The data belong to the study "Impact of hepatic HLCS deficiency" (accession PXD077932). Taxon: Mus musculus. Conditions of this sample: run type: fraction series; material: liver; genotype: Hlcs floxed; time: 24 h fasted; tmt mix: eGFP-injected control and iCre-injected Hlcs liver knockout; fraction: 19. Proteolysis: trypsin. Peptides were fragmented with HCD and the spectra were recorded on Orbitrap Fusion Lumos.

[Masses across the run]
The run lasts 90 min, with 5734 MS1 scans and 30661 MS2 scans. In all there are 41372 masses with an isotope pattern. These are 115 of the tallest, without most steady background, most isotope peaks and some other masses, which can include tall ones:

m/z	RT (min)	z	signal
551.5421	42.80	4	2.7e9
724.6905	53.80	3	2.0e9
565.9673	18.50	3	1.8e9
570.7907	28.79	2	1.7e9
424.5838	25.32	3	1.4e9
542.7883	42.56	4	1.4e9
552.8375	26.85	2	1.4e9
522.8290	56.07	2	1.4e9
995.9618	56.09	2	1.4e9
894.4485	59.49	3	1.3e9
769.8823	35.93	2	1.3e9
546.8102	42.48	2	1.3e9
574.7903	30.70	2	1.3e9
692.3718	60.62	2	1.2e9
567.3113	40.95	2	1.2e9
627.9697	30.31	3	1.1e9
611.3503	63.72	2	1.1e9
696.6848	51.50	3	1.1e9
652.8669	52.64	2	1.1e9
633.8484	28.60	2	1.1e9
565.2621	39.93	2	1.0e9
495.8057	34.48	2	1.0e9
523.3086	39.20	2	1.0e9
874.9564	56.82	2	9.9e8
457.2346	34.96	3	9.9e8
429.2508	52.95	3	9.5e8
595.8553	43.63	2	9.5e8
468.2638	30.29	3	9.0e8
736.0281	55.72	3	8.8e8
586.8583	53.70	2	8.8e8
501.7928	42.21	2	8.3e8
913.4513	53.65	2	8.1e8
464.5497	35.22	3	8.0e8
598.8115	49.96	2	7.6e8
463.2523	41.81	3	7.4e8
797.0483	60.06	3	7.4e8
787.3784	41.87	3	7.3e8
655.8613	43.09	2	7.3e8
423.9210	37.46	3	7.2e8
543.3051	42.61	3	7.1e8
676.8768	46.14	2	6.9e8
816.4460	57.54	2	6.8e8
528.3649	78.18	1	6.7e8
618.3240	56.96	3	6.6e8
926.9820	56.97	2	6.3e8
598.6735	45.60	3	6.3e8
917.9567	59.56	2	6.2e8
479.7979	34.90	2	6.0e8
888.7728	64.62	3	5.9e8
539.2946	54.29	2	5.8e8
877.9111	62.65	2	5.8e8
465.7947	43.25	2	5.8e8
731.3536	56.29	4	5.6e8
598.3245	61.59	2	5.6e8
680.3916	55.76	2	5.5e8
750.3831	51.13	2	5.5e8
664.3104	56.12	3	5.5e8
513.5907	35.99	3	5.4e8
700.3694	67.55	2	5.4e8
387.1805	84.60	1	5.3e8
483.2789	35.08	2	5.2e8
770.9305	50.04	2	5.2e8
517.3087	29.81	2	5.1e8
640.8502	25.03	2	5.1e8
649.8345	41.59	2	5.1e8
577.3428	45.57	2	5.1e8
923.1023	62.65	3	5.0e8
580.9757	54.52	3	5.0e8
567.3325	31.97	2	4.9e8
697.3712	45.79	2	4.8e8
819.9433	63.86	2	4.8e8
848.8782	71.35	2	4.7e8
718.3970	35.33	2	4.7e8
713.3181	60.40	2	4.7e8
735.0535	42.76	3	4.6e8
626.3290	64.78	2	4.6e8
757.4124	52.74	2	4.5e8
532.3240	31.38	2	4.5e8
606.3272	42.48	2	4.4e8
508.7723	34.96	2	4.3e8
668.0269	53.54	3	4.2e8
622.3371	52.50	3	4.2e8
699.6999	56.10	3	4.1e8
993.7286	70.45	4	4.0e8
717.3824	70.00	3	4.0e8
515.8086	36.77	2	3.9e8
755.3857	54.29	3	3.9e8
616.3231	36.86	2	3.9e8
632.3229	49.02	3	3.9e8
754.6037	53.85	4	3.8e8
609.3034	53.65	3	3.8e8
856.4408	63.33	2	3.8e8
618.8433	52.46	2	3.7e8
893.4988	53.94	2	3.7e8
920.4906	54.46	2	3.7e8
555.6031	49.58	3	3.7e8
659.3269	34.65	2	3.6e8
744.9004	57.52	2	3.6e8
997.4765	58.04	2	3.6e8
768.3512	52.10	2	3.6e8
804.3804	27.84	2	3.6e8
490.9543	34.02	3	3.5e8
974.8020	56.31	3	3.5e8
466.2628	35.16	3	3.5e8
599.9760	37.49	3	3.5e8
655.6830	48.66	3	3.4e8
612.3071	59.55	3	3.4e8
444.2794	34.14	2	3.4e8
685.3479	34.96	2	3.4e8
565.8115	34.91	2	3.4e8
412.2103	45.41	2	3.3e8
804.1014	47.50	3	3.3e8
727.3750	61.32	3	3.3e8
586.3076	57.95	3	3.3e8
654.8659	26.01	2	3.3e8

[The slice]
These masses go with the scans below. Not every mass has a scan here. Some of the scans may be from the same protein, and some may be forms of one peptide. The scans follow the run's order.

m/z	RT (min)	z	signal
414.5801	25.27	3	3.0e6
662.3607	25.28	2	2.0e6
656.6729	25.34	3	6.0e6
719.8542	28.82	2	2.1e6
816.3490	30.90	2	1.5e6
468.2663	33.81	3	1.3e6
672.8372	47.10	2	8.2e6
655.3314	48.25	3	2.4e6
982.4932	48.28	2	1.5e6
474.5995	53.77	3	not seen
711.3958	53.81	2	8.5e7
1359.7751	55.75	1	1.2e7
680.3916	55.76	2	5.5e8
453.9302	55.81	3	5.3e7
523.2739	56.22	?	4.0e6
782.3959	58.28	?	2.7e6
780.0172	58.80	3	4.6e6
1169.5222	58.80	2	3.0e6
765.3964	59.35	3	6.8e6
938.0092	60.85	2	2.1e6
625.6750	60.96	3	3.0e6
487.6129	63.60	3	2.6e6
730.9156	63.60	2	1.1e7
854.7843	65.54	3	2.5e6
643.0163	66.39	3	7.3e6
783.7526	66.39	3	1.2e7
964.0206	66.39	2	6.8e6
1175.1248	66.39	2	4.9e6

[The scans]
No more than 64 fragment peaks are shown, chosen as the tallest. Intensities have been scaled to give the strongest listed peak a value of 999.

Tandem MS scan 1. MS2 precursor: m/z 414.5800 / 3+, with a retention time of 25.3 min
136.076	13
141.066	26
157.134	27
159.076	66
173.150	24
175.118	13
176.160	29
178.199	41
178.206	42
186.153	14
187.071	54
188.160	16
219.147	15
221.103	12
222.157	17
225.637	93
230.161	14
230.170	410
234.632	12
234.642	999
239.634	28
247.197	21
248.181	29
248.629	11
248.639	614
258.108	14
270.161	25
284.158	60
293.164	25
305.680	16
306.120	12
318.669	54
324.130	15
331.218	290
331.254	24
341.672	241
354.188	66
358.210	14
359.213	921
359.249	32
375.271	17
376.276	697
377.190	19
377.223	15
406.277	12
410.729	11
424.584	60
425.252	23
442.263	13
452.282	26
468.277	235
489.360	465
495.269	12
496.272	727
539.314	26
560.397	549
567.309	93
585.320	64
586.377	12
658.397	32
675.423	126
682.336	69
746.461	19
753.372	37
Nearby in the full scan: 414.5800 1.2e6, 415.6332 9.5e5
Ranked matches: {"(+229.16)-EHAN(+0.98)ALK(+229.16)": "99%"}
Source protein: Farnesyl pyrophosphate synthase (Fdps, Q920E5)
Fragment annotation: {"b1": 359.213, "b2": 496.272, "y1": 376.276, "b2^2+": 248.639, "y3": 560.397, "y2": 489.360, "tag ion": 230.170, "a1": 331.218, "b4^2+": 341.672, "a2": 468.277, "y4": 675.423, "b3": 567.309, "b4": 682.336, "AN(+0.98)-28 internal": 159.076, "b3^2+": 284.158, "AN(+0.98) internal": 187.071, "b5": 753.372, "y4-17": 658.397, "y1-17": 359.249, "b2-18^2+": 239.634, "a3": 539.314, "b5^2+": 377.190, "y5": 746.461, "HAN(+0.98) internal": 324.130, "AN(+0.98)A internal": 258.108, "y6^2+": 442.263}

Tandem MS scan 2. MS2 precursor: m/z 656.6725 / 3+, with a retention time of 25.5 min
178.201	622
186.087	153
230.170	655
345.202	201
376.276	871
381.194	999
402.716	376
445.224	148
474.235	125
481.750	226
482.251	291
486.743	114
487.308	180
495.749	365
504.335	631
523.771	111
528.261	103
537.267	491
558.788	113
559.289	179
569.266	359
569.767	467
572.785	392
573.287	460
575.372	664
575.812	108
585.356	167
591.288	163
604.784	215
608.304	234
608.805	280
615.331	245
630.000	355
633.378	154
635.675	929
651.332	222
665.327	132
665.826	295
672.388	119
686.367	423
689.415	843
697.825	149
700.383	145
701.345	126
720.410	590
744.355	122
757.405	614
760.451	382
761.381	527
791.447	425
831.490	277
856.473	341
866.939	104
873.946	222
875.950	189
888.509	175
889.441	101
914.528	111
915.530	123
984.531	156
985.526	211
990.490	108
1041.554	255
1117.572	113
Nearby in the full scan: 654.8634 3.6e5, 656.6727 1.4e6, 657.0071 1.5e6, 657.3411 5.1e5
Ranked matches: {"(+229.16)-REMDQTM(+15.99)AANAQK(+229.16)": "99%"}
Source protein: UMP-CMP kinase (Cmpk1, Q9DBP5)
Fragment annotation: {"b4^2+": 381.194, "y1": 376.276, "y4": 689.415, "y3": 575.372, "tag ion": 230.170, "y2": 504.335, "b4": 761.381, "b7^2+ 13C": 569.767, "y5": 760.451, "b6^2+": 495.749, "b7^2+": 569.266, "y6": 831.490, "b8^2+": 604.784, "y2-17": 487.308, "b5^2+": 445.224, "y7-64 13C": 915.530, "b4-17": 744.355, "y4-17": 672.388, "b6-18^2+": 486.743, "y7-64": 914.528, "b6": 990.490, "b5": 889.441}

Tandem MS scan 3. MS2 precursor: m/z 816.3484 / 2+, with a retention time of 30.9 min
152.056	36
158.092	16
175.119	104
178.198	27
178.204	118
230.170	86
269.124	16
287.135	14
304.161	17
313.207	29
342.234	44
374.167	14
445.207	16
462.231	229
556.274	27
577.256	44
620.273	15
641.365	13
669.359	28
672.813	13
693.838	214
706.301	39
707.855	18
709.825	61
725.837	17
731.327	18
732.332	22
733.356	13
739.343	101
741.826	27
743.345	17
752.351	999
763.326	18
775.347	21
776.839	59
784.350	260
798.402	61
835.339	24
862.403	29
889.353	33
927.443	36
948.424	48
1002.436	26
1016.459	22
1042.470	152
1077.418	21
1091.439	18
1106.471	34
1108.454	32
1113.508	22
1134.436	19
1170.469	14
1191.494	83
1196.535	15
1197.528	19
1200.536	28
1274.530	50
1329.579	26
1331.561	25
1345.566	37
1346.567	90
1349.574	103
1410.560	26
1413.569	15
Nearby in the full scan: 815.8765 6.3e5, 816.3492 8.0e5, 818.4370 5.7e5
Ranked matches: {"(+229.16)-M(+15.99)M(+15.99)C(+57.02)LEEDASER": "99%"}
Source protein: Solute carrier family 22 member 1 (Slc22a1, O08966)
Fragment annotation: {"precursor-64^2+": 784.350, "y4": 462.231, "y1": 175.119, "tag ion": 230.170, "y10-64": 1191.494, "y8": 948.424, "y5": 577.256, "y6": 706.301, "b7-64": 1106.471, "y9": 1108.454, "b5-64": 862.403, "y7": 835.339, "y9-17": 1091.439, "y2": 304.161, "y4-17": 445.207, "y1-17": 158.092, "b3-64": 620.273, "b7": 1170.469, "y3-17": 374.167, "y2-17": 287.135, "b4-64": 733.356}

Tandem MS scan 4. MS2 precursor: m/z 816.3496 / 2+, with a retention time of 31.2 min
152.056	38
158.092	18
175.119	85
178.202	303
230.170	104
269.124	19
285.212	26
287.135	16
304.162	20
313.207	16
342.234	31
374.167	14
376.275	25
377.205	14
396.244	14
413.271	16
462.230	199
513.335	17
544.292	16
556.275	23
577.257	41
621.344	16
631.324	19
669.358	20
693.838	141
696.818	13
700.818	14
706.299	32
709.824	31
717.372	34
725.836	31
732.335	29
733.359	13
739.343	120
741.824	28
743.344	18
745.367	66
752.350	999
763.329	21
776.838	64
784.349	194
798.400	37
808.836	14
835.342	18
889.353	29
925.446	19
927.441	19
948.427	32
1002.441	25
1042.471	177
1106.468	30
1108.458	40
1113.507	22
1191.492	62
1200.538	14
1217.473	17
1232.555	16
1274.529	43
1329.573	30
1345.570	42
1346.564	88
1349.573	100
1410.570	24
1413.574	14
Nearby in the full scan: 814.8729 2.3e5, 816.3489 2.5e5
The same precursor as scan 3 and at about the same time. Recurring here: scan 3's y1, y2, y4, y5, y6, y7, y8 and y9.
Ranked matches: {"(+229.16)-M(+15.99)M(+15.99)C(+57.02)LEEDASER": "90%"}
Source protein: Solute carrier family 22 member 1 (Slc22a1, O08966)
Fragment annotation: {"y4": 462.230, "precursor-64^2+": 784.349, "tag ion": 230.170, "y1": 175.119, "y10-64": 1191.492, "y5": 577.257, "y9": 1108.458, "y6": 706.299, "y8": 948.427, "b7-64": 1106.468, "y2": 304.162, "y7": 835.342, "y1-17": 158.092, "y2-17": 287.135, "y3-17": 374.167, "b1": 377.205, "b4-64": 733.359}

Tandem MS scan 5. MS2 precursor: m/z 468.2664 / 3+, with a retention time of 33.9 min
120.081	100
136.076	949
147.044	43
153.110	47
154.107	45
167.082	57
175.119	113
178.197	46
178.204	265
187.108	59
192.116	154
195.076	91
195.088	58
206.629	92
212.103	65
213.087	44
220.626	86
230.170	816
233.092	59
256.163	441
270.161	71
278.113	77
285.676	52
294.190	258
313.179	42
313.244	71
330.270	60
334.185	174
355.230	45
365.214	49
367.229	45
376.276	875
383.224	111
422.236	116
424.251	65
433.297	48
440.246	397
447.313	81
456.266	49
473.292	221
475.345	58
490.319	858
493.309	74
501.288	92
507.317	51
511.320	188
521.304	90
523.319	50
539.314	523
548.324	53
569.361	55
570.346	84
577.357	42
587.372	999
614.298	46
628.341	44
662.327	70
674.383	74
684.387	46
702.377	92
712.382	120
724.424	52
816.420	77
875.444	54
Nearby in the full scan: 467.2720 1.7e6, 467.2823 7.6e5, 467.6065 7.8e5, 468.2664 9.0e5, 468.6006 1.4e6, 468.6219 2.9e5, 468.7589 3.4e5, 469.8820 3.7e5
Ranked matches: {"(+229.16)-H(+15.99)GVYNPNK(+229.16)": "90%"}
Source protein: Malate dehydrogenase, mitochondrial (Mdh2, P08249)
Fragment annotation: {"y3": 587.372, "immonium Y": 136.076, "y1": 376.276, "y2": 490.319, "tag ion": 230.170, "b3": 539.314, "b2": 440.246, "y3^2+": 294.190, "y2-17": 473.292, "a3": 511.320, "b1^2+": 192.116, "b2-18": 422.236, "b1": 383.224, "b4": 702.377, "b3-18": 521.304, "b2^2+": 220.626, "y3-17": 570.346, "b5": 816.420, "YN internal": 278.113, "a4": 674.383, "b3^2+": 270.161, "NP internal": 212.103, "y3-18": 569.361, "y3-17^2+": 285.676, "y4-17": 684.387, "a1": 355.230}

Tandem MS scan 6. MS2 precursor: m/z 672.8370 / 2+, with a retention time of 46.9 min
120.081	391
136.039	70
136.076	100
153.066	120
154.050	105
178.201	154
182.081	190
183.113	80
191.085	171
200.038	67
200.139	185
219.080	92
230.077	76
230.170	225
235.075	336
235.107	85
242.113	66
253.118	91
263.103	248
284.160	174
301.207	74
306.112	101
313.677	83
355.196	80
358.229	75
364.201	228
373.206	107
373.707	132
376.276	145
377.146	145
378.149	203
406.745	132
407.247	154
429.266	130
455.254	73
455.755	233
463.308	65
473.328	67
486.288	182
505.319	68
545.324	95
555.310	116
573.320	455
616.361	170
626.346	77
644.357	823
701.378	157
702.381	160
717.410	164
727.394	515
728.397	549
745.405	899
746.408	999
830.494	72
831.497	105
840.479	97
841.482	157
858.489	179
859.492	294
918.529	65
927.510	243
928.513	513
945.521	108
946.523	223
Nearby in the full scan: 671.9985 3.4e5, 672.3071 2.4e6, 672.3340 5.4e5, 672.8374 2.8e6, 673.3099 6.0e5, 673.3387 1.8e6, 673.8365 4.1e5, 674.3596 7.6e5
Ranked matches: {"(+229.16)-AGAGSATLSM(+15.99)AY": "99%"}
Source protein: Malate dehydrogenase, mitochondrial (Mdh2, P08249)
Fragment annotation: {"b7": 745.405, "b6": 644.357, "b7-18": 727.394, "b5": 573.320, "b9-18": 927.510, "tag ion": 230.170, "y1": 182.081, "b4": 486.288, "b8": 858.489, "a6": 616.361, "a7": 717.410, "b3": 429.266, "b5-18": 555.310, "b9": 945.521, "SATL internal": 373.206, "SM(+15.99)A internal": 306.112, "immonium Y": 136.076, "b8-18": 840.479, "a5": 545.324, "y2": 253.118, "y2-18": 235.107, "b6-18": 626.346, "b2": 358.229, "b1": 301.207, "a8": 830.494}

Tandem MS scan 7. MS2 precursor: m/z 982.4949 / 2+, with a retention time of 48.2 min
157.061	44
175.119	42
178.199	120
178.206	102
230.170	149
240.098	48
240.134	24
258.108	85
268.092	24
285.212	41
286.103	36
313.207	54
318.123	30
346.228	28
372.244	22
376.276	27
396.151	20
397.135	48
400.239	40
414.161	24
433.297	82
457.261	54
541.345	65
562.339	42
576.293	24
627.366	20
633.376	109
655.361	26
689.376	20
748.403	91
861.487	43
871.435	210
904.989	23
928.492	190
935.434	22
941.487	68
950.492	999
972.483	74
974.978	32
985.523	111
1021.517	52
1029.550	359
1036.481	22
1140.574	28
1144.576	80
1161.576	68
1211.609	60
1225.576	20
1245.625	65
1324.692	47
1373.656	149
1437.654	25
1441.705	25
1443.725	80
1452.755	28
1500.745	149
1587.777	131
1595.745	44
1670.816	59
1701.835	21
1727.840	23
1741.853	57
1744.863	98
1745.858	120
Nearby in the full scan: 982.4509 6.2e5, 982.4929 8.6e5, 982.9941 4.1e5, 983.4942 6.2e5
Ranked matches: {"(+229.16)-M(+15.99)SGPTTDTPAAIQIC(+57.02)R": "99%"}
Source protein: Isoform A of Cytosolic acyl coenzyme A thioester hydrolase (Acot7, Q91V12-2) (or a close relative)
Fragment annotation: {"precursor-64^2+": 950.492, "y9": 1029.550, "b7-64": 871.435, "tag ion": 230.170, "y14": 1500.745, "y15": 1587.777, "y13": 1443.725, "y10": 1144.576, "b8-64": 972.483, "y11": 1245.625, "b11-64": 1211.609, "b3-64": 457.261, "b12-64": 1324.692, "y1": 175.119, "b2-64": 400.239, "y2-17": 318.123, "b10-64": 1140.574, "b13-64": 1452.755, "b5-64": 655.361, "PAA internal": 240.134, "y4": 576.293, "b7": 935.434, "b8": 1036.481, "y5": 689.376}

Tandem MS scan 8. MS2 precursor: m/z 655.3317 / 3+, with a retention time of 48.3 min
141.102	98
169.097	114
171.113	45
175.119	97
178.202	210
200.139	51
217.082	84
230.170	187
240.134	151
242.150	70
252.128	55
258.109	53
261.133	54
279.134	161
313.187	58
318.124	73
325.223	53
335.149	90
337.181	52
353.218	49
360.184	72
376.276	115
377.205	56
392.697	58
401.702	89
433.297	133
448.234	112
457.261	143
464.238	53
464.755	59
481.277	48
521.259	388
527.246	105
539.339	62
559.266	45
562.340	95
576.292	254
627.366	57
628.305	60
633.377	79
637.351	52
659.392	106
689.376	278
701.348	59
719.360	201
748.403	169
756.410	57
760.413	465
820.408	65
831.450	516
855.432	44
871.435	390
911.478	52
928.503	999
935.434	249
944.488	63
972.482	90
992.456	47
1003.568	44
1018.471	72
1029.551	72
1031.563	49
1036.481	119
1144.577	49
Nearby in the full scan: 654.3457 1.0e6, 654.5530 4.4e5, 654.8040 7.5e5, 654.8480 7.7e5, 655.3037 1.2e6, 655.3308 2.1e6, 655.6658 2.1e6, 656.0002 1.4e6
The same neutral mass as scan 7, at another charge and at about the same time. The peaks in common include that scan's b7, b8, y1, y4, y5, y9 and y10.
Ranked matches: {"(+229.16)-M(+15.99)SGPTTDTPAAIQIC(+57.02)R": "99%"}
Source protein: Isoform A of Cytosolic acyl coenzyme A thioester hydrolase (Acot7, Q91V12-2) (or a close relative)
Fragment annotation: {"y8": 928.503, "y7": 831.450, "y6": 760.413, "b7-64": 871.435, "b3": 521.259, "y5": 689.376, "y4": 576.292, "b7": 935.434, "b5": 719.360, "tag ion": 230.170, "PAA internal": 240.134, "b3-64": 457.261, "b8": 1036.481, "PA internal": 169.097, "y3": 448.234, "PA-28 internal": 141.102, "y1": 175.119, "y2": 335.149, "b8-64": 972.482, "TD internal": 217.082, "y2-17": 318.124, "y9": 1029.551, "b8-18": 1018.471, "IQ internal": 242.150, "b6": 820.408, "b5-18": 701.348, "y8^2+": 464.755, "AIQ internal": 313.187, "b6-64": 756.410, "b1": 377.205, "b2": 464.238, "y8-17": 911.478, "PAAI internal": 353.218, "y10": 1144.577, "PAAIQ internal": 481.277, "y4-17": 559.266}

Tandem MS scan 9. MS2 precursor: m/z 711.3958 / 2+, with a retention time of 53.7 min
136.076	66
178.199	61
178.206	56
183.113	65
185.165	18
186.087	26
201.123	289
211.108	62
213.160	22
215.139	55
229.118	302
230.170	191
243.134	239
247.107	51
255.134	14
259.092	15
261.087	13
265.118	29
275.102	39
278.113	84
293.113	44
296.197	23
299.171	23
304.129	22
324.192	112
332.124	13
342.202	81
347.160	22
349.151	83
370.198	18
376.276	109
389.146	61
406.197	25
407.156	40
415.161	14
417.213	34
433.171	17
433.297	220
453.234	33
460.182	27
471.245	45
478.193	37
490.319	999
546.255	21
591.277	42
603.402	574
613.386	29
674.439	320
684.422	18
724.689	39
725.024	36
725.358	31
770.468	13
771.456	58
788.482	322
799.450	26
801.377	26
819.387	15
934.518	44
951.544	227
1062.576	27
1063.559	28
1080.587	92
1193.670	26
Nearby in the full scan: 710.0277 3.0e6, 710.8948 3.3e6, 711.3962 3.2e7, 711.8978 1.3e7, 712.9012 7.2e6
Ranked matches: {"EVLEYNALGGK(+229.16)": "99%"}
Source protein: Farnesyl pyrophosphate synthase (Fdps, Q920E5)
Fragment annotation: {"y3": 490.319, "y4": 603.402, "y6": 788.482, "y5": 674.439, "b2": 229.118, "a2": 201.123, "LE internal": 243.134, "y7": 951.544, "y2": 433.297, "tag ion": 230.170, "b3-18": 324.192, "y1": 376.276, "y8": 1080.587, "YN internal": 278.113, "YNA internal": 349.151, "b3": 342.202, "immonium Y": 136.076, "b2-18": 211.108, "EYN-18 internal": 389.146, "y6-17": 771.456, "LE-28 internal": 215.139, "b4": 471.245, "y7-17": 934.518, "EY internal": 293.113, "EYN internal": 407.156, "EY-18 internal": 275.102, "EYNA internal": 478.193, "b4-18": 453.234, "EY-28 internal": 265.118, "y8-17": 1063.559, "y8-18": 1062.576, "y9": 1193.670, "NA internal": 186.087, "b7-18": 801.377, "LEY internal": 406.197, "NAL internal": 299.171, "VL internal": 213.160, "VL-28 internal": 185.165, "b7": 819.387}

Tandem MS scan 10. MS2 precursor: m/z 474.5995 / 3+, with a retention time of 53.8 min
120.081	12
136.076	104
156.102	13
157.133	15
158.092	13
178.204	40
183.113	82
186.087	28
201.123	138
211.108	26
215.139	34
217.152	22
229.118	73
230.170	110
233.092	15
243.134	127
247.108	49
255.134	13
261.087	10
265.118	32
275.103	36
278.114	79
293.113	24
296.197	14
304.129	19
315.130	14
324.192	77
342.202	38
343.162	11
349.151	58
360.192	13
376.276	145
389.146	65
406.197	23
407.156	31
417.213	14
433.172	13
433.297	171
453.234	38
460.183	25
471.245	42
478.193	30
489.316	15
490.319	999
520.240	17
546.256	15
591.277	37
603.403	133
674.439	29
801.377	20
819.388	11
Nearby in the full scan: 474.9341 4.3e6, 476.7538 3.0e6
Same neutral mass as scan 9, in a different charge state and at about the same time. The peaks in common include that scan's b3, b4, b7, y1, y2, y3, y4 and y5.
Ranked matches: {"EVLEYNALGGK(+229.16)": "99%"}
Source protein: Farnesyl pyrophosphate synthase (Fdps, Q920E5)
Fragment annotation: {"y3": 490.319, "y2": 433.297, "y1": 376.276, "a2": 201.123, "y4": 603.403, "LE internal": 243.134, "tag ion": 230.170, "immonium Y": 136.076, "YN internal": 278.114, "b3-18": 324.192, "b2": 229.118, "EYN-18 internal": 389.146, "YNA internal": 349.151, "b4": 471.245, "b3": 342.202, "b4-18": 453.234, "EY-18 internal": 275.103, "LE-28 internal": 215.139, "EY-28 internal": 265.118, "EYN internal": 407.156, "EYNA internal": 478.193, "y5": 674.439, "NA internal": 186.087, "b2-18": 211.108, "EY internal": 293.113, "LEY internal": 406.197, "y2^2+": 217.152, "b7-18": 801.377, "LEYN internal": 520.240, "NA-28 internal": 158.092, "b7": 819.388}

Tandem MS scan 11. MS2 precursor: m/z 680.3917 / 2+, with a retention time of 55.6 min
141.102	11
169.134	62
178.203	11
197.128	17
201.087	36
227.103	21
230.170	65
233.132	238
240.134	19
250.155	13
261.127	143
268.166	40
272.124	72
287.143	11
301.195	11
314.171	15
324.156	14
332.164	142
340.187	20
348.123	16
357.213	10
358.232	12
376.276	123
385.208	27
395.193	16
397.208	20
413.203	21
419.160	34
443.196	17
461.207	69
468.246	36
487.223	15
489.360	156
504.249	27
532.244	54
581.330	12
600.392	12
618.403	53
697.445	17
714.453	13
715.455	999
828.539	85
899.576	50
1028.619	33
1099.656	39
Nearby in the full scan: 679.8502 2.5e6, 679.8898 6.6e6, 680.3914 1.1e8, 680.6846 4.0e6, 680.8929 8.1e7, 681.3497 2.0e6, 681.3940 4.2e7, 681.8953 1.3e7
Ranked matches: {"M(+15.99)IAEAIPELK(+229.16)": "99%"}
Source protein: Malate dehydrogenase, mitochondrial (Mdh2, P08249)
Fragment annotation: {"y4": 715.455, "a2": 233.132, "y2": 489.360, "b2": 261.127, "b3": 332.164, "y1": 376.276, "y5": 828.539, "AEA internal": 272.124, "b4": 461.207, "tag ion": 230.170, "b5": 532.244, "y3": 618.403, "y6": 899.576, "b3-64": 268.166, "y8": 1099.656, "AE internal": 201.087, "b5-64": 468.246, "y7": 1028.619, "IAEA internal": 385.208, "a5": 504.249, "PE internal": 227.103, "IPE internal": 340.187, "b4-64": 397.208, "b4-18": 443.196, "y4-18": 697.445, "b2-64": 197.128, "IAE internal": 314.171, "y3-18": 600.392, "b6-64": 581.330}

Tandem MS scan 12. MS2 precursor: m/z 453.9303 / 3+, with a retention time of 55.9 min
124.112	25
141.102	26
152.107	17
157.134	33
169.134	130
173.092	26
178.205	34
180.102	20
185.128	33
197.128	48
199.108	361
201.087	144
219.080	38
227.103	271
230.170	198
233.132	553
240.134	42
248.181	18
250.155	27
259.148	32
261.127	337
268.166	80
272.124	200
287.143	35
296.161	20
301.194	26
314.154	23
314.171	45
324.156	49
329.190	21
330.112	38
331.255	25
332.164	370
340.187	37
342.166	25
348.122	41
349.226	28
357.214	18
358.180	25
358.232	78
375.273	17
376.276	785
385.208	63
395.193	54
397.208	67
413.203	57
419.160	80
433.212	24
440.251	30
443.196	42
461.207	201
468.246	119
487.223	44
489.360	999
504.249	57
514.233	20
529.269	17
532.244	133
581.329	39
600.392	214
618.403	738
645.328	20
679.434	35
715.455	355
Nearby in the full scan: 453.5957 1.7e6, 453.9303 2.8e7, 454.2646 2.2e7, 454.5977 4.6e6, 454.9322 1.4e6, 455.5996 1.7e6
Same neutral mass as scan 11, at another charge and at about the same time. Recurring here: scan 11's b2, b3, b4, b5, y1, y2, y3 and y4.
Ranked matches: {"M(+15.99)IAEAIPELK(+229.16)": "99%"}
Source protein: Malate dehydrogenase, mitochondrial (Mdh2, P08249)
Fragment annotation: {"y2": 489.360, "y1": 376.276, "y3": 618.403, "a2": 233.132, "b3": 332.164, "PE-28 internal": 199.108, "y4": 715.455, "b2": 261.127, "PE internal": 227.103, "y3-18": 600.392, "b4": 461.207, "AEA internal": 272.124, "tag ion": 230.170, "AE internal": 201.087, "b5": 532.244, "b5-64": 468.246, "b3-64": 268.166, "y4^2+": 358.232, "b4-64": 397.208, "IAEA internal": 385.208, "a5": 504.249, "b2-64": 197.128, "IAE internal": 314.171, "b4-18": 443.196, "b6-64": 581.329, "IPE internal": 340.187, "IA-28 internal": 157.134, "IA internal": 185.128, "y4-18^2+": 349.226, "y3-17^2+": 301.194, "AE-28 internal": 173.092, "a4": 433.212, "b3-18": 314.154, "b6": 645.328, "b5-18": 514.233, "IAE-18 internal": 296.161}

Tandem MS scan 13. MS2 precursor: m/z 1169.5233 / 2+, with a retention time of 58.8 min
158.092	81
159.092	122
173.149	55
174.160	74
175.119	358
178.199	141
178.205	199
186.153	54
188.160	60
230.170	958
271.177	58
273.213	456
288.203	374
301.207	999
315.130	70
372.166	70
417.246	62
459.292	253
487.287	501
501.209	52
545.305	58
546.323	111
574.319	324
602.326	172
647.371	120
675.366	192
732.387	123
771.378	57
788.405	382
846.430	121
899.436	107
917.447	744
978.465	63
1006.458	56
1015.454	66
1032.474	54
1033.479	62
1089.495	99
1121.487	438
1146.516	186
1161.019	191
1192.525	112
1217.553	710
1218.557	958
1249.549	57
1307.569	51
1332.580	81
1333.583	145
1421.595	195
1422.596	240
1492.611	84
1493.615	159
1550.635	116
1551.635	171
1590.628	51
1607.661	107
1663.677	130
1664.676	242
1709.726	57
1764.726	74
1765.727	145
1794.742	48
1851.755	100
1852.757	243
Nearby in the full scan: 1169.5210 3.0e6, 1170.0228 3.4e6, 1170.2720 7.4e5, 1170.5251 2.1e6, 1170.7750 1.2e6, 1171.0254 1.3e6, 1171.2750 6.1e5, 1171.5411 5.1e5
Ranked matches: {"(+229.16)-AWSTGNC(+57.02)DAGGDEWGQEIR": "99%"}
Source protein: Serine/threonine-protein phosphatase CPPED1 (Cpped1, Q8BFS6)
Fragment annotation: {"b1": 301.207, "tag ion": 230.170, "y11 13C": 1218.557, "y7": 917.447, "y11": 1217.553, "b2": 487.287, "a1": 273.213, "b8": 1121.487, "y6": 788.405, "y2": 288.203, "y1": 175.119, "b3": 574.319, "a2": 459.292, "y15 13C": 1664.676, "b12 13C": 1422.596, "b12": 1421.595, "b4": 675.366, "y10": 1146.516, "y5": 602.326, "b13 13C": 1551.635, "y16 13C": 1765.727, "y15": 1663.677, "b5": 732.387, "immonium W": 159.092, "b6": 846.430, "a4": 647.371, "b13": 1550.635, "b9": 1192.525, "a3": 546.323, "y7-18": 899.436, "y17": 1851.755, "y9": 1089.495, "y13": 1492.611, "y1-17": 158.092, "y12": 1332.580, "y16": 1764.726, "WGQ internal": 372.166, "GQE internal": 315.130, "y8-17": 1015.454, "a7": 978.465, "y8 13C": 1033.479, "y3": 417.246, "y2-17": 271.177, "y4": 545.305, "y6-17": 771.378, "b10": 1249.549, "b7": 1006.458, "y8": 1032.474, "EWGQ internal": 501.209}

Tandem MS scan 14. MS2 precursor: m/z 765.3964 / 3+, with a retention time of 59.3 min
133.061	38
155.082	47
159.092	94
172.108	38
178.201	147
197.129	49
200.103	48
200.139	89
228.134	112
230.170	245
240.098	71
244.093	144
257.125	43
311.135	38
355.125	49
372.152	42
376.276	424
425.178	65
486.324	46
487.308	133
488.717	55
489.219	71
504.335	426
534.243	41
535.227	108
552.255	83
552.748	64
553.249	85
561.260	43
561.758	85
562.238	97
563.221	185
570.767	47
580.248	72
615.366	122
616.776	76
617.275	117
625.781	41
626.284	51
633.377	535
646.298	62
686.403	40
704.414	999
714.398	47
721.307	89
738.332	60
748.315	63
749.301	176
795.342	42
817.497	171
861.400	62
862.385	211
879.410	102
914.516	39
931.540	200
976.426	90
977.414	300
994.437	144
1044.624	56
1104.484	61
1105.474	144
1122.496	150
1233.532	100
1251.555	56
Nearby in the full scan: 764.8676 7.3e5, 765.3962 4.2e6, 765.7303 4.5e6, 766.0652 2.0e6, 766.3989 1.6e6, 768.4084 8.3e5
Ranked matches: {"QAQDHWLDQQLNIAEQK(+229.16)": "99%"}
Source protein: Serine/threonine-protein phosphatase CPPED1 (Cpped1, Q8BFS6)
Fragment annotation: {"y4": 704.414, "y3": 633.377, "y2": 504.335, "y1": 376.276, "b8-17": 977.414, "tag ion": 230.170, "b7-17": 862.385, "y6": 931.540, "b5-17": 563.221, "b6-17": 749.301, "y5": 817.497, "b9": 1122.496, "QD internal": 244.093, "b9-17": 1105.474, "b8": 994.437, "y2-17": 487.308, "y3-18": 615.366, "LN internal": 228.134, "b7": 879.410, "b10-17": 1233.532, "b5-18": 562.238, "immonium W": 159.092, "b8-18": 976.426, "LN-28 internal": 200.139, "b9-18^2+ 13C": 553.249, "a5": 552.255, "b10-18^2+": 616.776, "b5": 580.248, "b4-18": 425.178, "b9-18^2+": 552.748, "b6-18": 748.315, "b7-18": 861.400, "b9-18": 1104.484, "y7": 1044.624, "b8-18^2+": 488.717, "b10^2+ 13C": 626.284, "b2": 200.103, "y2-18": 486.324, "QQ internal": 257.125, "DQQ internal": 372.152, "b10^2+": 625.781, "y4-18": 686.403, "y6-17": 914.516, "a2": 172.108, "b3-17": 311.135}

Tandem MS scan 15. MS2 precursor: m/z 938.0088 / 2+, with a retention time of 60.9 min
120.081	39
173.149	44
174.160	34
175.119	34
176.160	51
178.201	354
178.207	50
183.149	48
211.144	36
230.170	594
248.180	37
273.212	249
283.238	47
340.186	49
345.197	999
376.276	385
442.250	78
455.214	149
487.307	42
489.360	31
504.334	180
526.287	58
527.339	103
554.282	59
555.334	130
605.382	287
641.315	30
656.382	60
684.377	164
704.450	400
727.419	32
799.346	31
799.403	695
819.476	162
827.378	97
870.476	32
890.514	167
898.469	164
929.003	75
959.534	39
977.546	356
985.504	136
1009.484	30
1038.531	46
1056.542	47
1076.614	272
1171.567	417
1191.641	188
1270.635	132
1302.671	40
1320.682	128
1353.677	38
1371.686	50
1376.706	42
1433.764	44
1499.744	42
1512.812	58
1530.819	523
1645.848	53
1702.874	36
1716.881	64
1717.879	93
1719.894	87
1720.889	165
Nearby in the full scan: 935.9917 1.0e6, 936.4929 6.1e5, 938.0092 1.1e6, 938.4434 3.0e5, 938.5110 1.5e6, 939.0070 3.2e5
Ranked matches: {"(+229.16)-DPLEDVSADVTQK(+229.16)": "99%"}
Source protein: Zinc finger CCCH-type antiviral protein 1 (Zc3hav1, Q3UPF5)
Fragment annotation: {"b1": 345.197, "b5": 799.403, "tag ion": 230.170, "y12": 1530.819, "b9": 1171.567, "y4": 704.450, "y1": 376.276, "y7": 977.546, "y3": 605.382, "y8": 1076.614, "y9": 1191.641, "y2": 504.334, "y6": 890.514, "b4": 684.377, "b6": 898.469, "y5": 819.476, "PLED internal": 455.214, "b7": 985.504, "b10": 1270.635, "b3": 555.334, "y10": 1320.682, "a3": 527.339, "b2": 442.250, "precursor-18^2+": 929.003, "a4": 656.382, "PLEDV internal": 554.282, "y12-18": 1512.812, "b11": 1371.686, "PLE internal": 340.186, "PL-28 internal": 183.149, "b8": 1056.542, "b8-18": 1038.531, "y11": 1433.764, "y2-17": 487.307, "b12": 1499.744, "y10-18": 1302.671, "y7-18": 959.534, "b11-18": 1353.677, "PL internal": 211.144, "a6": 870.476, "PLEDVS internal": 641.315}

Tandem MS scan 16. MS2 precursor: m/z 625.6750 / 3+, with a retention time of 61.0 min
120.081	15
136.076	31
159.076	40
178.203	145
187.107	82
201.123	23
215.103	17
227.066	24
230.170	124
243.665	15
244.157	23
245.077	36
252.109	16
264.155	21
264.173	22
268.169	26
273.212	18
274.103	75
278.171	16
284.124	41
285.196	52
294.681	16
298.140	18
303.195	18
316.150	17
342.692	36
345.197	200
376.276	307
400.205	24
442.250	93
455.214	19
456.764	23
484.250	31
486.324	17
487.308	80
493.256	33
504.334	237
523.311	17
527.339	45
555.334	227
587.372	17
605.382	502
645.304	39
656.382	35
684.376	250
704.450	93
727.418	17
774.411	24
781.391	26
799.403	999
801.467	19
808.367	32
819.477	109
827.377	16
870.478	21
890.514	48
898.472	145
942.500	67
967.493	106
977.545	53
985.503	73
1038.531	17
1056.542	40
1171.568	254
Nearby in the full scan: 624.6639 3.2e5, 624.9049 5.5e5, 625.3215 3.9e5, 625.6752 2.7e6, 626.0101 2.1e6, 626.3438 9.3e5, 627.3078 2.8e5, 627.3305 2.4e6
The same neutral mass as scan 15, at another charge and at about the same time. Recurring here: scan 15's b9, y1, y2, y3, y4, y5, y6 and y7.
Ranked matches: {"(+229.16)-DPLEDVSADVTQK(+229.16)": "99%"}
Source protein: Zinc finger CCCH-type antiviral protein 1 (Zc3hav1, Q3UPF5)
Fragment annotation: {"b5": 799.403, "y3": 605.382, "y1": 376.276, "b9": 1171.568, "b4": 684.376, "y2": 504.334, "b3": 555.334, "b1": 345.197, "b6": 898.472, "tag ion": 230.170, "y5": 819.477, "b7-18": 967.493, "y4": 704.450, "b2": 442.250, "VS internal": 187.107, "y2-17": 487.308, "SAD internal": 274.103, "b7": 985.503, "y7": 977.545, "y6": 890.514, "a3": 527.339, "SA internal": 159.076, "b8": 1056.542, "ED internal": 245.077, "a4": 656.382, "b5-18": 781.391, "ED-18 internal": 227.066, "VT internal": 201.123, "y2-17^2+": 244.157, "a6": 870.478, "y5-18": 801.467, "PLED internal": 455.214, "DVT-18 internal": 298.140, "y3^2+": 303.195, "y2-18": 486.324, "b8-18": 1038.531, "DVT internal": 316.150, "DV internal": 215.103, "y3-18": 587.372, "y3-17^2+": 294.681}

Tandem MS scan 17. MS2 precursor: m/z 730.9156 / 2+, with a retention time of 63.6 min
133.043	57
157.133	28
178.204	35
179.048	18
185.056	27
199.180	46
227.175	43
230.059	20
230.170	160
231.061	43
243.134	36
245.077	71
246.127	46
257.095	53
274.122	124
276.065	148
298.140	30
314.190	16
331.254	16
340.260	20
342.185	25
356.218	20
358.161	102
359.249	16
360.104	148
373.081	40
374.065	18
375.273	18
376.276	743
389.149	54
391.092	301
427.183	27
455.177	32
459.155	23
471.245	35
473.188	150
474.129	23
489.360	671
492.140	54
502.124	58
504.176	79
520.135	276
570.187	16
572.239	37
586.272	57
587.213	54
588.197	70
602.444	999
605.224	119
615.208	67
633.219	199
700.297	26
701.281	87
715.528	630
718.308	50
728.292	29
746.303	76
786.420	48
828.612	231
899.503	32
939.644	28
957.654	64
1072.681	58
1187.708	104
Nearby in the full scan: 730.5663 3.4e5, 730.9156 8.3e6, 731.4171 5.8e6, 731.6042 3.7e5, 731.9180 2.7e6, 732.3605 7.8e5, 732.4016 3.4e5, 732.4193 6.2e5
Ranked matches: {"IC(+57.02)DDELILIK(+229.16)": "99%"}
Source protein: T-complex protein 1 subunit alpha (Tcp1, P11983)
Fragment annotation: {"y3": 602.444, "y1": 376.276, "y2": 489.360, "y4": 715.528, "C(+57.02)DD internal": 391.092, "C(+57.02)DDE internal": 520.135, "y5": 828.612, "b5": 633.219, "tag ion": 230.170, "DDEL internal": 473.188, "DDE internal": 360.104, "C(+57.02)D internal": 276.065, "b2": 274.122, "a5": 605.224, "y8": 1187.708, "DEL internal": 358.161, "b4": 504.176, "b6": 746.303, "DE internal": 245.077, "b5-18": 615.208, "y6": 957.654, "y7": 1072.681, "immonium C(cam)": 133.043, "b3": 389.149, "a6": 718.308, "a2": 246.127, "LI-28 internal": 199.180, "LI internal": 227.175, "DD internal": 231.061, "EL internal": 243.134, "DELI internal": 471.245, "b6-18": 728.292, "y6-18": 939.644, "ELI internal": 356.218, "LIL internal": 340.260, "y1-17": 359.249}

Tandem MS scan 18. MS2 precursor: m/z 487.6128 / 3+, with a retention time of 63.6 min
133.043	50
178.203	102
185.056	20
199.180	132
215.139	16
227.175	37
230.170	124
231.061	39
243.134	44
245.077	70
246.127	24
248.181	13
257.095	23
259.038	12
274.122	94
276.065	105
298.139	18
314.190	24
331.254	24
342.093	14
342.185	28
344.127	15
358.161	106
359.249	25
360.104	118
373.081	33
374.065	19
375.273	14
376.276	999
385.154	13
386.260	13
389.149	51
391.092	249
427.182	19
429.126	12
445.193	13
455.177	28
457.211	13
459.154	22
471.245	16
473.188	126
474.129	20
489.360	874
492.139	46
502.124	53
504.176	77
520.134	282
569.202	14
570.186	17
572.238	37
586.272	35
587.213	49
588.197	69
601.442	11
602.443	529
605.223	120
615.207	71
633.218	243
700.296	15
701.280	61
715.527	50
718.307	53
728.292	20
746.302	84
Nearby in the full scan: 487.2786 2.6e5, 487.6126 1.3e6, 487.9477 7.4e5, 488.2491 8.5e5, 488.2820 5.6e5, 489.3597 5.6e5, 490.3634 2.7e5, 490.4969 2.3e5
Same neutral mass as scan 17, at another charge and at about the same time. Recurring here: that scan's b3, b4, b5, b6, y1, y2, y3 and y4.
Ranked matches: {"IC(+57.02)DDELILIK(+229.16)": "99%"}
Source protein: T-complex protein 1 subunit alpha (Tcp1, P11983)
Fragment annotation: {"y1": 376.276, "y2": 489.360, "y3": 602.443, "C(+57.02)DDE internal": 520.134, "C(+57.02)DD internal": 391.092, "b5": 633.218, "LI-28 internal": 199.180, "DDEL internal": 473.188, "tag ion": 230.170, "a5": 605.223, "DDE internal": 360.104, "DEL internal": 358.161, "C(+57.02)D internal": 276.065, "b2": 274.122, "b6": 746.302, "b4": 504.176, "b5-18": 615.207, "DE internal": 245.077, "a6": 718.307, "b3": 389.149, "y4": 715.527, "immonium C(cam)": 133.043, "EL internal": 243.134, "DD internal": 231.061, "LI internal": 227.175, "y1-17": 359.249, "a2": 246.127, "b6-18": 728.292, "EL-28 internal": 215.139, "DELI internal": 471.245, "DDE-18 internal": 342.093}

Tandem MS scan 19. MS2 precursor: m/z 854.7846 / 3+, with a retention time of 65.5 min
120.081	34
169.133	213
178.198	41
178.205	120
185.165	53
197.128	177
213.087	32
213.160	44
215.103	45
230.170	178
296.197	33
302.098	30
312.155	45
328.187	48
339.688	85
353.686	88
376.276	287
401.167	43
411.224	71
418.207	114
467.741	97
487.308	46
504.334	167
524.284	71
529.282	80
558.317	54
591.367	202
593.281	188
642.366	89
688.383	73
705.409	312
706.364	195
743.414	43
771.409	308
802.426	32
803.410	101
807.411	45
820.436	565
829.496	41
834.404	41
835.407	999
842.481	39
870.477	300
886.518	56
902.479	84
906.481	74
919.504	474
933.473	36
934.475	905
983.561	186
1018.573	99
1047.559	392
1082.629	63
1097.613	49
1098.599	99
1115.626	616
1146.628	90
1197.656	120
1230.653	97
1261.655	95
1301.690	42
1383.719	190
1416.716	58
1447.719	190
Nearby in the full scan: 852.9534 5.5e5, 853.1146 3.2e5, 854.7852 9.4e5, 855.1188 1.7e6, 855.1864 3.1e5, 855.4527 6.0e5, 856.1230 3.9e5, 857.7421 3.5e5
Ranked matches: {"(+229.16)-SM(+15.99)EIEVLVDADPVVDNSQK(+229.16)": "99%"}
Source protein: Isoform A of Cytosolic acyl coenzyme A thioester hydrolase (Acot7, Q91V12-2) (or a close relative)
Fragment annotation: {"b5": 835.407, "b6": 934.475, "y8": 1115.626, "y5": 820.436, "y6": 919.504, "b7": 1047.559, "y4": 705.409, "b5-64": 771.409, "b6-64": 870.477, "y1": 376.276, "PV-28 internal": 169.133, "y3": 591.367, "b4": 706.364, "b11-64": 1383.719, "b11": 1447.719, "b3": 593.281, "b7-64": 983.561, "tag ion": 230.170, "PV internal": 197.128, "y2": 504.334, "b9-64": 1197.656, "y5-17": 803.410, "y7": 1018.573, "y8-17": 1098.599, "y9": 1230.653, "b9": 1261.655, "b8": 1146.628, "b4-64": 642.366, "y6-17": 902.479, "b3-64": 529.282, "a6": 906.481, "y4-17": 688.383, "DPVV internal": 411.224, "b8-64": 1082.629, "y11": 1416.716, "y8^2+": 558.317, "VL-28 internal": 185.165, "y8-18": 1097.613, "LVD internal": 328.187, "y2-17": 487.308, "VD internal": 215.103, "a5": 807.411, "DPV internal": 312.155, "VL internal": 213.160, "VDAD internal": 401.167, "y10": 1301.690, "PVV internal": 296.197, "y5-18": 802.426, "DP internal": 213.087, "DAD internal": 302.098}

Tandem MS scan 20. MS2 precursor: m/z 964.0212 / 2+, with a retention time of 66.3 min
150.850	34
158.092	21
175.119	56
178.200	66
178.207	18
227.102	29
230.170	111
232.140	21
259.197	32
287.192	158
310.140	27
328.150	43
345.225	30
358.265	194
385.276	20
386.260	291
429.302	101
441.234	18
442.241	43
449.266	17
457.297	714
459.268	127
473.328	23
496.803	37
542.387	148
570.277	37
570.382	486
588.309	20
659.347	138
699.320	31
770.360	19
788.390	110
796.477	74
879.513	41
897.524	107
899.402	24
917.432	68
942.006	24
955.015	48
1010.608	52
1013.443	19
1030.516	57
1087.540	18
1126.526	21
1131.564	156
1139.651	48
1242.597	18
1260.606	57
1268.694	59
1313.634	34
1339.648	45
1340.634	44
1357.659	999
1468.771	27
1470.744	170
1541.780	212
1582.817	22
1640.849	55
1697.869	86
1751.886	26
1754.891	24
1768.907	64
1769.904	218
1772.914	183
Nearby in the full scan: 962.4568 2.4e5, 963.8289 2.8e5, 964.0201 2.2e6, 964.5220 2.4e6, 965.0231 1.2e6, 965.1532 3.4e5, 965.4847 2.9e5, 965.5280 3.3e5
Ranked matches: {"(+229.16)-GVALPETIEEAENLGR": "99%"}
Source protein: Solute carrier family 22 member 1 (Slc22a1, O08966)
Fragment annotation: {"y12": 1357.659, "b3": 457.297, "b4": 570.382, "b2": 386.260, "y14": 1541.780, "a2": 358.265, "y13": 1470.744, "b1": 287.192, "y10": 1131.564, "a4": 542.387, "y6": 659.347, "y4": 459.268, "tag ion": 230.170, "y7": 788.390, "b7": 897.524, "a3": 429.302, "b6": 796.477, "y8": 917.432, "b10": 1268.694, "y11": 1260.606, "y9": 1030.516, "y1": 175.119, "y15": 1640.849, "b8": 1010.608, "b9": 1139.651, "precursor-18^2+": 955.015, "y12-18": 1339.648, "y12-17": 1340.634, "y4-17": 442.241, "PET internal": 328.150, "b7-18": 879.513, "PETIE internal": 570.277, "a1": 259.197, "PETIEE internal": 699.320, "y3": 345.225, "PE internal": 227.102, "b12": 1468.771, "PET-18 internal": 310.140, "b13": 1582.817, "y2": 232.140, "y1-17": 158.092, "y5": 588.309, "LPET internal": 441.234, "y11-18": 1242.597}

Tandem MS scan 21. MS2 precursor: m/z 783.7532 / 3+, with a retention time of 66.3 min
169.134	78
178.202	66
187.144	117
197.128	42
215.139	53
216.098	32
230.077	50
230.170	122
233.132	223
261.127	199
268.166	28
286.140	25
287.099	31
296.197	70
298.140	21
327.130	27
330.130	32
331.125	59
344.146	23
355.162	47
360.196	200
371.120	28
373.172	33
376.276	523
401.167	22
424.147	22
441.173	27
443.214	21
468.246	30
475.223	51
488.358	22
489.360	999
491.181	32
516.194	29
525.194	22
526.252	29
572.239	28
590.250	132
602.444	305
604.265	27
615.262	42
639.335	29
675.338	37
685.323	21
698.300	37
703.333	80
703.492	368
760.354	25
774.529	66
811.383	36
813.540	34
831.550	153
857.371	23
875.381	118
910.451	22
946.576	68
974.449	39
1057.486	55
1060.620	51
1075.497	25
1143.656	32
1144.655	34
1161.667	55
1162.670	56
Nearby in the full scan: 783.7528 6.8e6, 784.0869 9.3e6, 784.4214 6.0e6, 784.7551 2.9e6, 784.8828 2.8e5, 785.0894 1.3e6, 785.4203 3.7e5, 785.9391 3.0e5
Ranked matches: {"M(+15.99)LVDDIGDVTITNDGATILK(+229.16)": "99%"}
Source protein: T-complex protein 1 subunit alpha (Tcp1, P11983)
Fragment annotation: {"y2": 489.360, "y1": 376.276, "y4": 703.492, "y3": 602.444, "a2": 233.132, "b3": 360.196, "b2": 261.127, "y6": 831.550, "b5": 590.250, "tag ion": 230.170, "b8": 875.381, "TI-28 internal": 187.144, "b6": 703.333, "b3-64": 296.197, "y7": 946.576, "y5": 774.529, "TND internal": 331.125, "y9 13C": 1162.670, "y9": 1161.667, "b10-18": 1057.486, "TI internal": 215.139, "y8": 1060.620, "b4": 475.223, "ND internal": 230.077, "b2-64": 197.128, "b9": 974.449, "a6": 675.338, "b8-64": 811.383, "y9-18 13C": 1144.655, "y6-18": 813.540, "GDVT internal": 373.172, "VDD internal": 330.130, "y9-18": 1143.656, "TN internal": 216.098, "NDG internal": 287.099, "b5-64": 526.252, "b6-64": 639.335, "b5-18": 572.239, "b7": 760.354, "DIG internal": 286.140, "b10": 1075.497, "b8-18": 857.371, "DDI internal": 344.146, "b9-64": 910.451, "DDIG internal": 401.167, "b6-18": 685.323, "LVDD internal": 443.214}

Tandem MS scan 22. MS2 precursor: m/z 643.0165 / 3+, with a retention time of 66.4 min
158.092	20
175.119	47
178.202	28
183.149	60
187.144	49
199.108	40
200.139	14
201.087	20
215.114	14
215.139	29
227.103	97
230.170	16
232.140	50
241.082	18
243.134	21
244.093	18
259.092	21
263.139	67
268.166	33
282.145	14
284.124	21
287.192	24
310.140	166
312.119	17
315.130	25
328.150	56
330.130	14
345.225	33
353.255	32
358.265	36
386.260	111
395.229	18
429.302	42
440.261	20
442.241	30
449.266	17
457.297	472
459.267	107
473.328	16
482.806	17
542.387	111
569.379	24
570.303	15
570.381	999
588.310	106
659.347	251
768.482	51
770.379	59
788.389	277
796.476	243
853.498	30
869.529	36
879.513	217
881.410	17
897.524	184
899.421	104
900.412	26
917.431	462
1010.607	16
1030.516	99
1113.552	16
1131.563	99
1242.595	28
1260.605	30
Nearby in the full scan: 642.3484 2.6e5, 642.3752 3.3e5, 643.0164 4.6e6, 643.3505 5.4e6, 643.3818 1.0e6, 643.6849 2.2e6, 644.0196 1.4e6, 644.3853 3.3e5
The same neutral mass as scan 20, in a different charge state and at about the same time. The peaks in common include scan 20's y4, y5, y6, y7, y8, y9, y10 and y11.
Ranked matches: {"(+229.16)-GVALPETIEEAENLGR": "99%"}
Source protein: Solute carrier family 22 member 1 (Slc22a1, O08966)
Fragment annotation: {"b4": 570.381, "b3": 457.297, "y8": 917.431, "y7": 788.389, "y6": 659.347, "b6": 796.476, "b7-18": 879.513, "b7": 897.524, "PET-18 internal": 310.140, "b2": 386.260, "a4": 542.387, "y4": 459.267, "y5": 588.310, "y8-18": 899.421, "y9": 1030.516, "y10": 1131.563, "PE internal": 227.103, "y7-18": 770.379, "PET internal": 328.150, "a6": 768.482, "y2": 232.140, "TI-28 internal": 187.144, "y1": 175.119, "a3": 429.302, "PE-28 internal": 199.108, "a7": 869.529, "a2": 358.265, "y3": 345.225, "y11": 1260.605, "y4-17": 442.241, "TI internal": 215.139, "y11-18": 1242.595, "y8-17": 900.412, "AEN internal": 315.130, "b1": 287.192, "EE internal": 259.092, "IE internal": 243.134, "y1-17": 158.092, "EA internal": 201.087, "EN internal": 244.093, "EE-18 internal": 241.082, "EEA-18 internal": 312.119, "b8": 1010.607, "tag ion": 230.170, "y10-18": 1113.552, "y5-18": 570.303, "y2-17": 215.114, "EEA internal": 330.130}

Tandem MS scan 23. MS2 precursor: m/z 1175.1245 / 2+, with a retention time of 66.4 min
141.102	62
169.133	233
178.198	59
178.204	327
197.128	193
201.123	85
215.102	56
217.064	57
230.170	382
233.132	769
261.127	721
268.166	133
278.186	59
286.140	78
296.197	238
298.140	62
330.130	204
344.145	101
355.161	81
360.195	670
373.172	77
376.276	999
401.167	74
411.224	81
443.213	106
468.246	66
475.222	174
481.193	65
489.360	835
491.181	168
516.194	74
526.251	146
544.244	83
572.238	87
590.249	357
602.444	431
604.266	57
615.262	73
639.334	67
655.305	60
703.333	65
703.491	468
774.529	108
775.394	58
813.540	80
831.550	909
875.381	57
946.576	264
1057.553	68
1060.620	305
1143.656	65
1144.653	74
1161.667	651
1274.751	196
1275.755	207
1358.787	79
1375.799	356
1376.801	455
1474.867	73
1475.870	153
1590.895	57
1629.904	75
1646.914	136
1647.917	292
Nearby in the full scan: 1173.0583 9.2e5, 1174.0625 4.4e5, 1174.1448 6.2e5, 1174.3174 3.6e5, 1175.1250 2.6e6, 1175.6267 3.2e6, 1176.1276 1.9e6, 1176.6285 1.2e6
Same neutral mass as scan 21, at another charge and at about the same time. Shared peaks include that scan's y2, y3, y4, y5, y6, y7, y8 and y9.
Ranked matches: {"M(+15.99)LVDDIGDVTITNDGATILK(+229.16)": "99%"}
Source protein: T-complex protein 1 subunit alpha (Tcp1, P11983)
Fragment annotation: {"y1": 376.276, "y6": 831.550, "y2": 489.360, "a2": 233.132, "b2": 261.127, "b3": 360.195, "y9": 1161.667, "y4": 703.491, "y11 13C": 1376.801, "y3": 602.444, "tag ion": 230.170, "b5": 590.249, "y11": 1375.799, "y8": 1060.620, "y7": 946.576, "b3-64": 296.197, "y10 13C": 1275.755, "VDD internal": 330.130, "y10": 1274.751, "b2-64": 197.128, "b4": 475.222, "b5-64": 526.251, "y14": 1646.914, "y5": 774.529, "LVDD internal": 443.213, "DDI internal": 344.145, "b5-18": 572.238, "VT internal": 201.123, "b4-64": 411.224, "y6-18": 813.540, "DIG internal": 286.140, "GDVT internal": 373.172, "DDIG internal": 401.167, "y9-18 13C": 1144.653, "y12": 1474.867, "b6-64": 639.334, "b6": 703.333, "y9-18": 1143.656, "b8": 875.381, "VD internal": 215.102}

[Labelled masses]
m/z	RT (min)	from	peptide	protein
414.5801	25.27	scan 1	(+229.16)-EHAN(+0.98)ALK(+229.16)	Fdps
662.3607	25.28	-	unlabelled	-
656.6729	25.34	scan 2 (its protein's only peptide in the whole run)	(+229.16)-REMDQTM(+15.99)AANAQK(+229.16)	Cmpk1 (rests on one peptide)
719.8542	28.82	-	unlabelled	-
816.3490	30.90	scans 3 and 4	(+229.16)-M(+15.99)M(+15.99)C(+57.02)LEEDASER	Slc22a1
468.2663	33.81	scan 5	(+229.16)-H(+15.99)GVYNPNK(+229.16)	Mdh2
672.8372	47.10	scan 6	(+229.16)-AGAGSATLSM(+15.99)AY	Mdh2
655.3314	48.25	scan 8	(+229.16)-M(+15.99)SGPTTDTPAAIQIC(+57.02)R	Acot7 (or a close relative)
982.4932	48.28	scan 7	(+229.16)-M(+15.99)SGPTTDTPAAIQIC(+57.02)R	Acot7 (or a close relative)
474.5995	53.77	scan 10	EVLEYNALGGK(+229.16)	Fdps
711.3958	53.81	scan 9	EVLEYNALGGK(+229.16)	Fdps
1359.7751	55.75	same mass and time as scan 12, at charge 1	M(+15.99)IAEAIPELK(+229.16)	Mdh2
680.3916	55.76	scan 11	M(+15.99)IAEAIPELK(+229.16)	Mdh2
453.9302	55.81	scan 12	M(+15.99)IAEAIPELK(+229.16)	Mdh2
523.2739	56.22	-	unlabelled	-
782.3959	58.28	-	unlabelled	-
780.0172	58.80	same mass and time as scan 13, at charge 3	(+229.16)-AWSTGNC(+57.02)DAGGDEWGQEIR	Cpped1
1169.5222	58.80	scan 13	(+229.16)-AWSTGNC(+57.02)DAGGDEWGQEIR	Cpped1
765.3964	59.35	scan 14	QAQDHWLDQQLNIAEQK(+229.16)	Cpped1
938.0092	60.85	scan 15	(+229.16)-DPLEDVSADVTQK(+229.16)	Zc3hav1
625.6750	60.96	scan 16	(+229.16)-DPLEDVSADVTQK(+229.16)	Zc3hav1
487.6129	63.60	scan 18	IC(+57.02)DDELILIK(+229.16)	Tcp1
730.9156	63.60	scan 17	IC(+57.02)DDELILIK(+229.16)	Tcp1
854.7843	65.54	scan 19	(+229.16)-SM(+15.99)EIEVLVDADPVVDNSQK(+229.16)	Acot7 (or a close relative)
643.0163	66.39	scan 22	(+229.16)-GVALPETIEEAENLGR	Slc22a1
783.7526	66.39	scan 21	M(+15.99)LVDDIGDVTITNDGATILK(+229.16)	Tcp1
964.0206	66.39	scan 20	(+229.16)-GVALPETIEEAENLGR	Slc22a1
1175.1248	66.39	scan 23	M(+15.99)LVDDIGDVTITNDGATILK(+229.16)	Tcp1

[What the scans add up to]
- Scans 1, 9 and 10: 2 peptides of Farnesyl pyrophosphate synthase (Fdps, Q920E5). These scans cover residues 47-57 and 224-230 of its 353 residues.
- Scans 3, 4, 20 and 22: 2 peptides of Solute carrier family 22 member 1 (Slc22a1, O08966). These scans cover residues 320-330 and 519-534 of its 556 residues.
- Scans 5, 6, 11 and 12: 3 peptides of Malate dehydrogenase, mitochondrial (Mdh2, P08249). These scans cover residues 158-165, 242-253 and 315-324 of its 338 residues.
- Scans 7, 8 and 19: 2 peptides of Isoform A of Cytosolic acyl coenzyme A thioester hydrolase (Acot7, Q91V12-2). These scans cover residues 1-16 and 261-279 of its 338 residues. Each could also come from a close relative.
- Scans 13 and 14: 2 peptides of Serine/threonine-protein phosphatase CPPED1 (Cpped1, Q8BFS6). These scans cover residues 48-66 and 179-195 of its 312 residues.
- Scans 17, 18, 21 and 23: 2 peptides of T-complex protein 1 subunit alpha (Tcp1, P11983). These scans cover residues 44-63 and 356-365 of its 556 residues.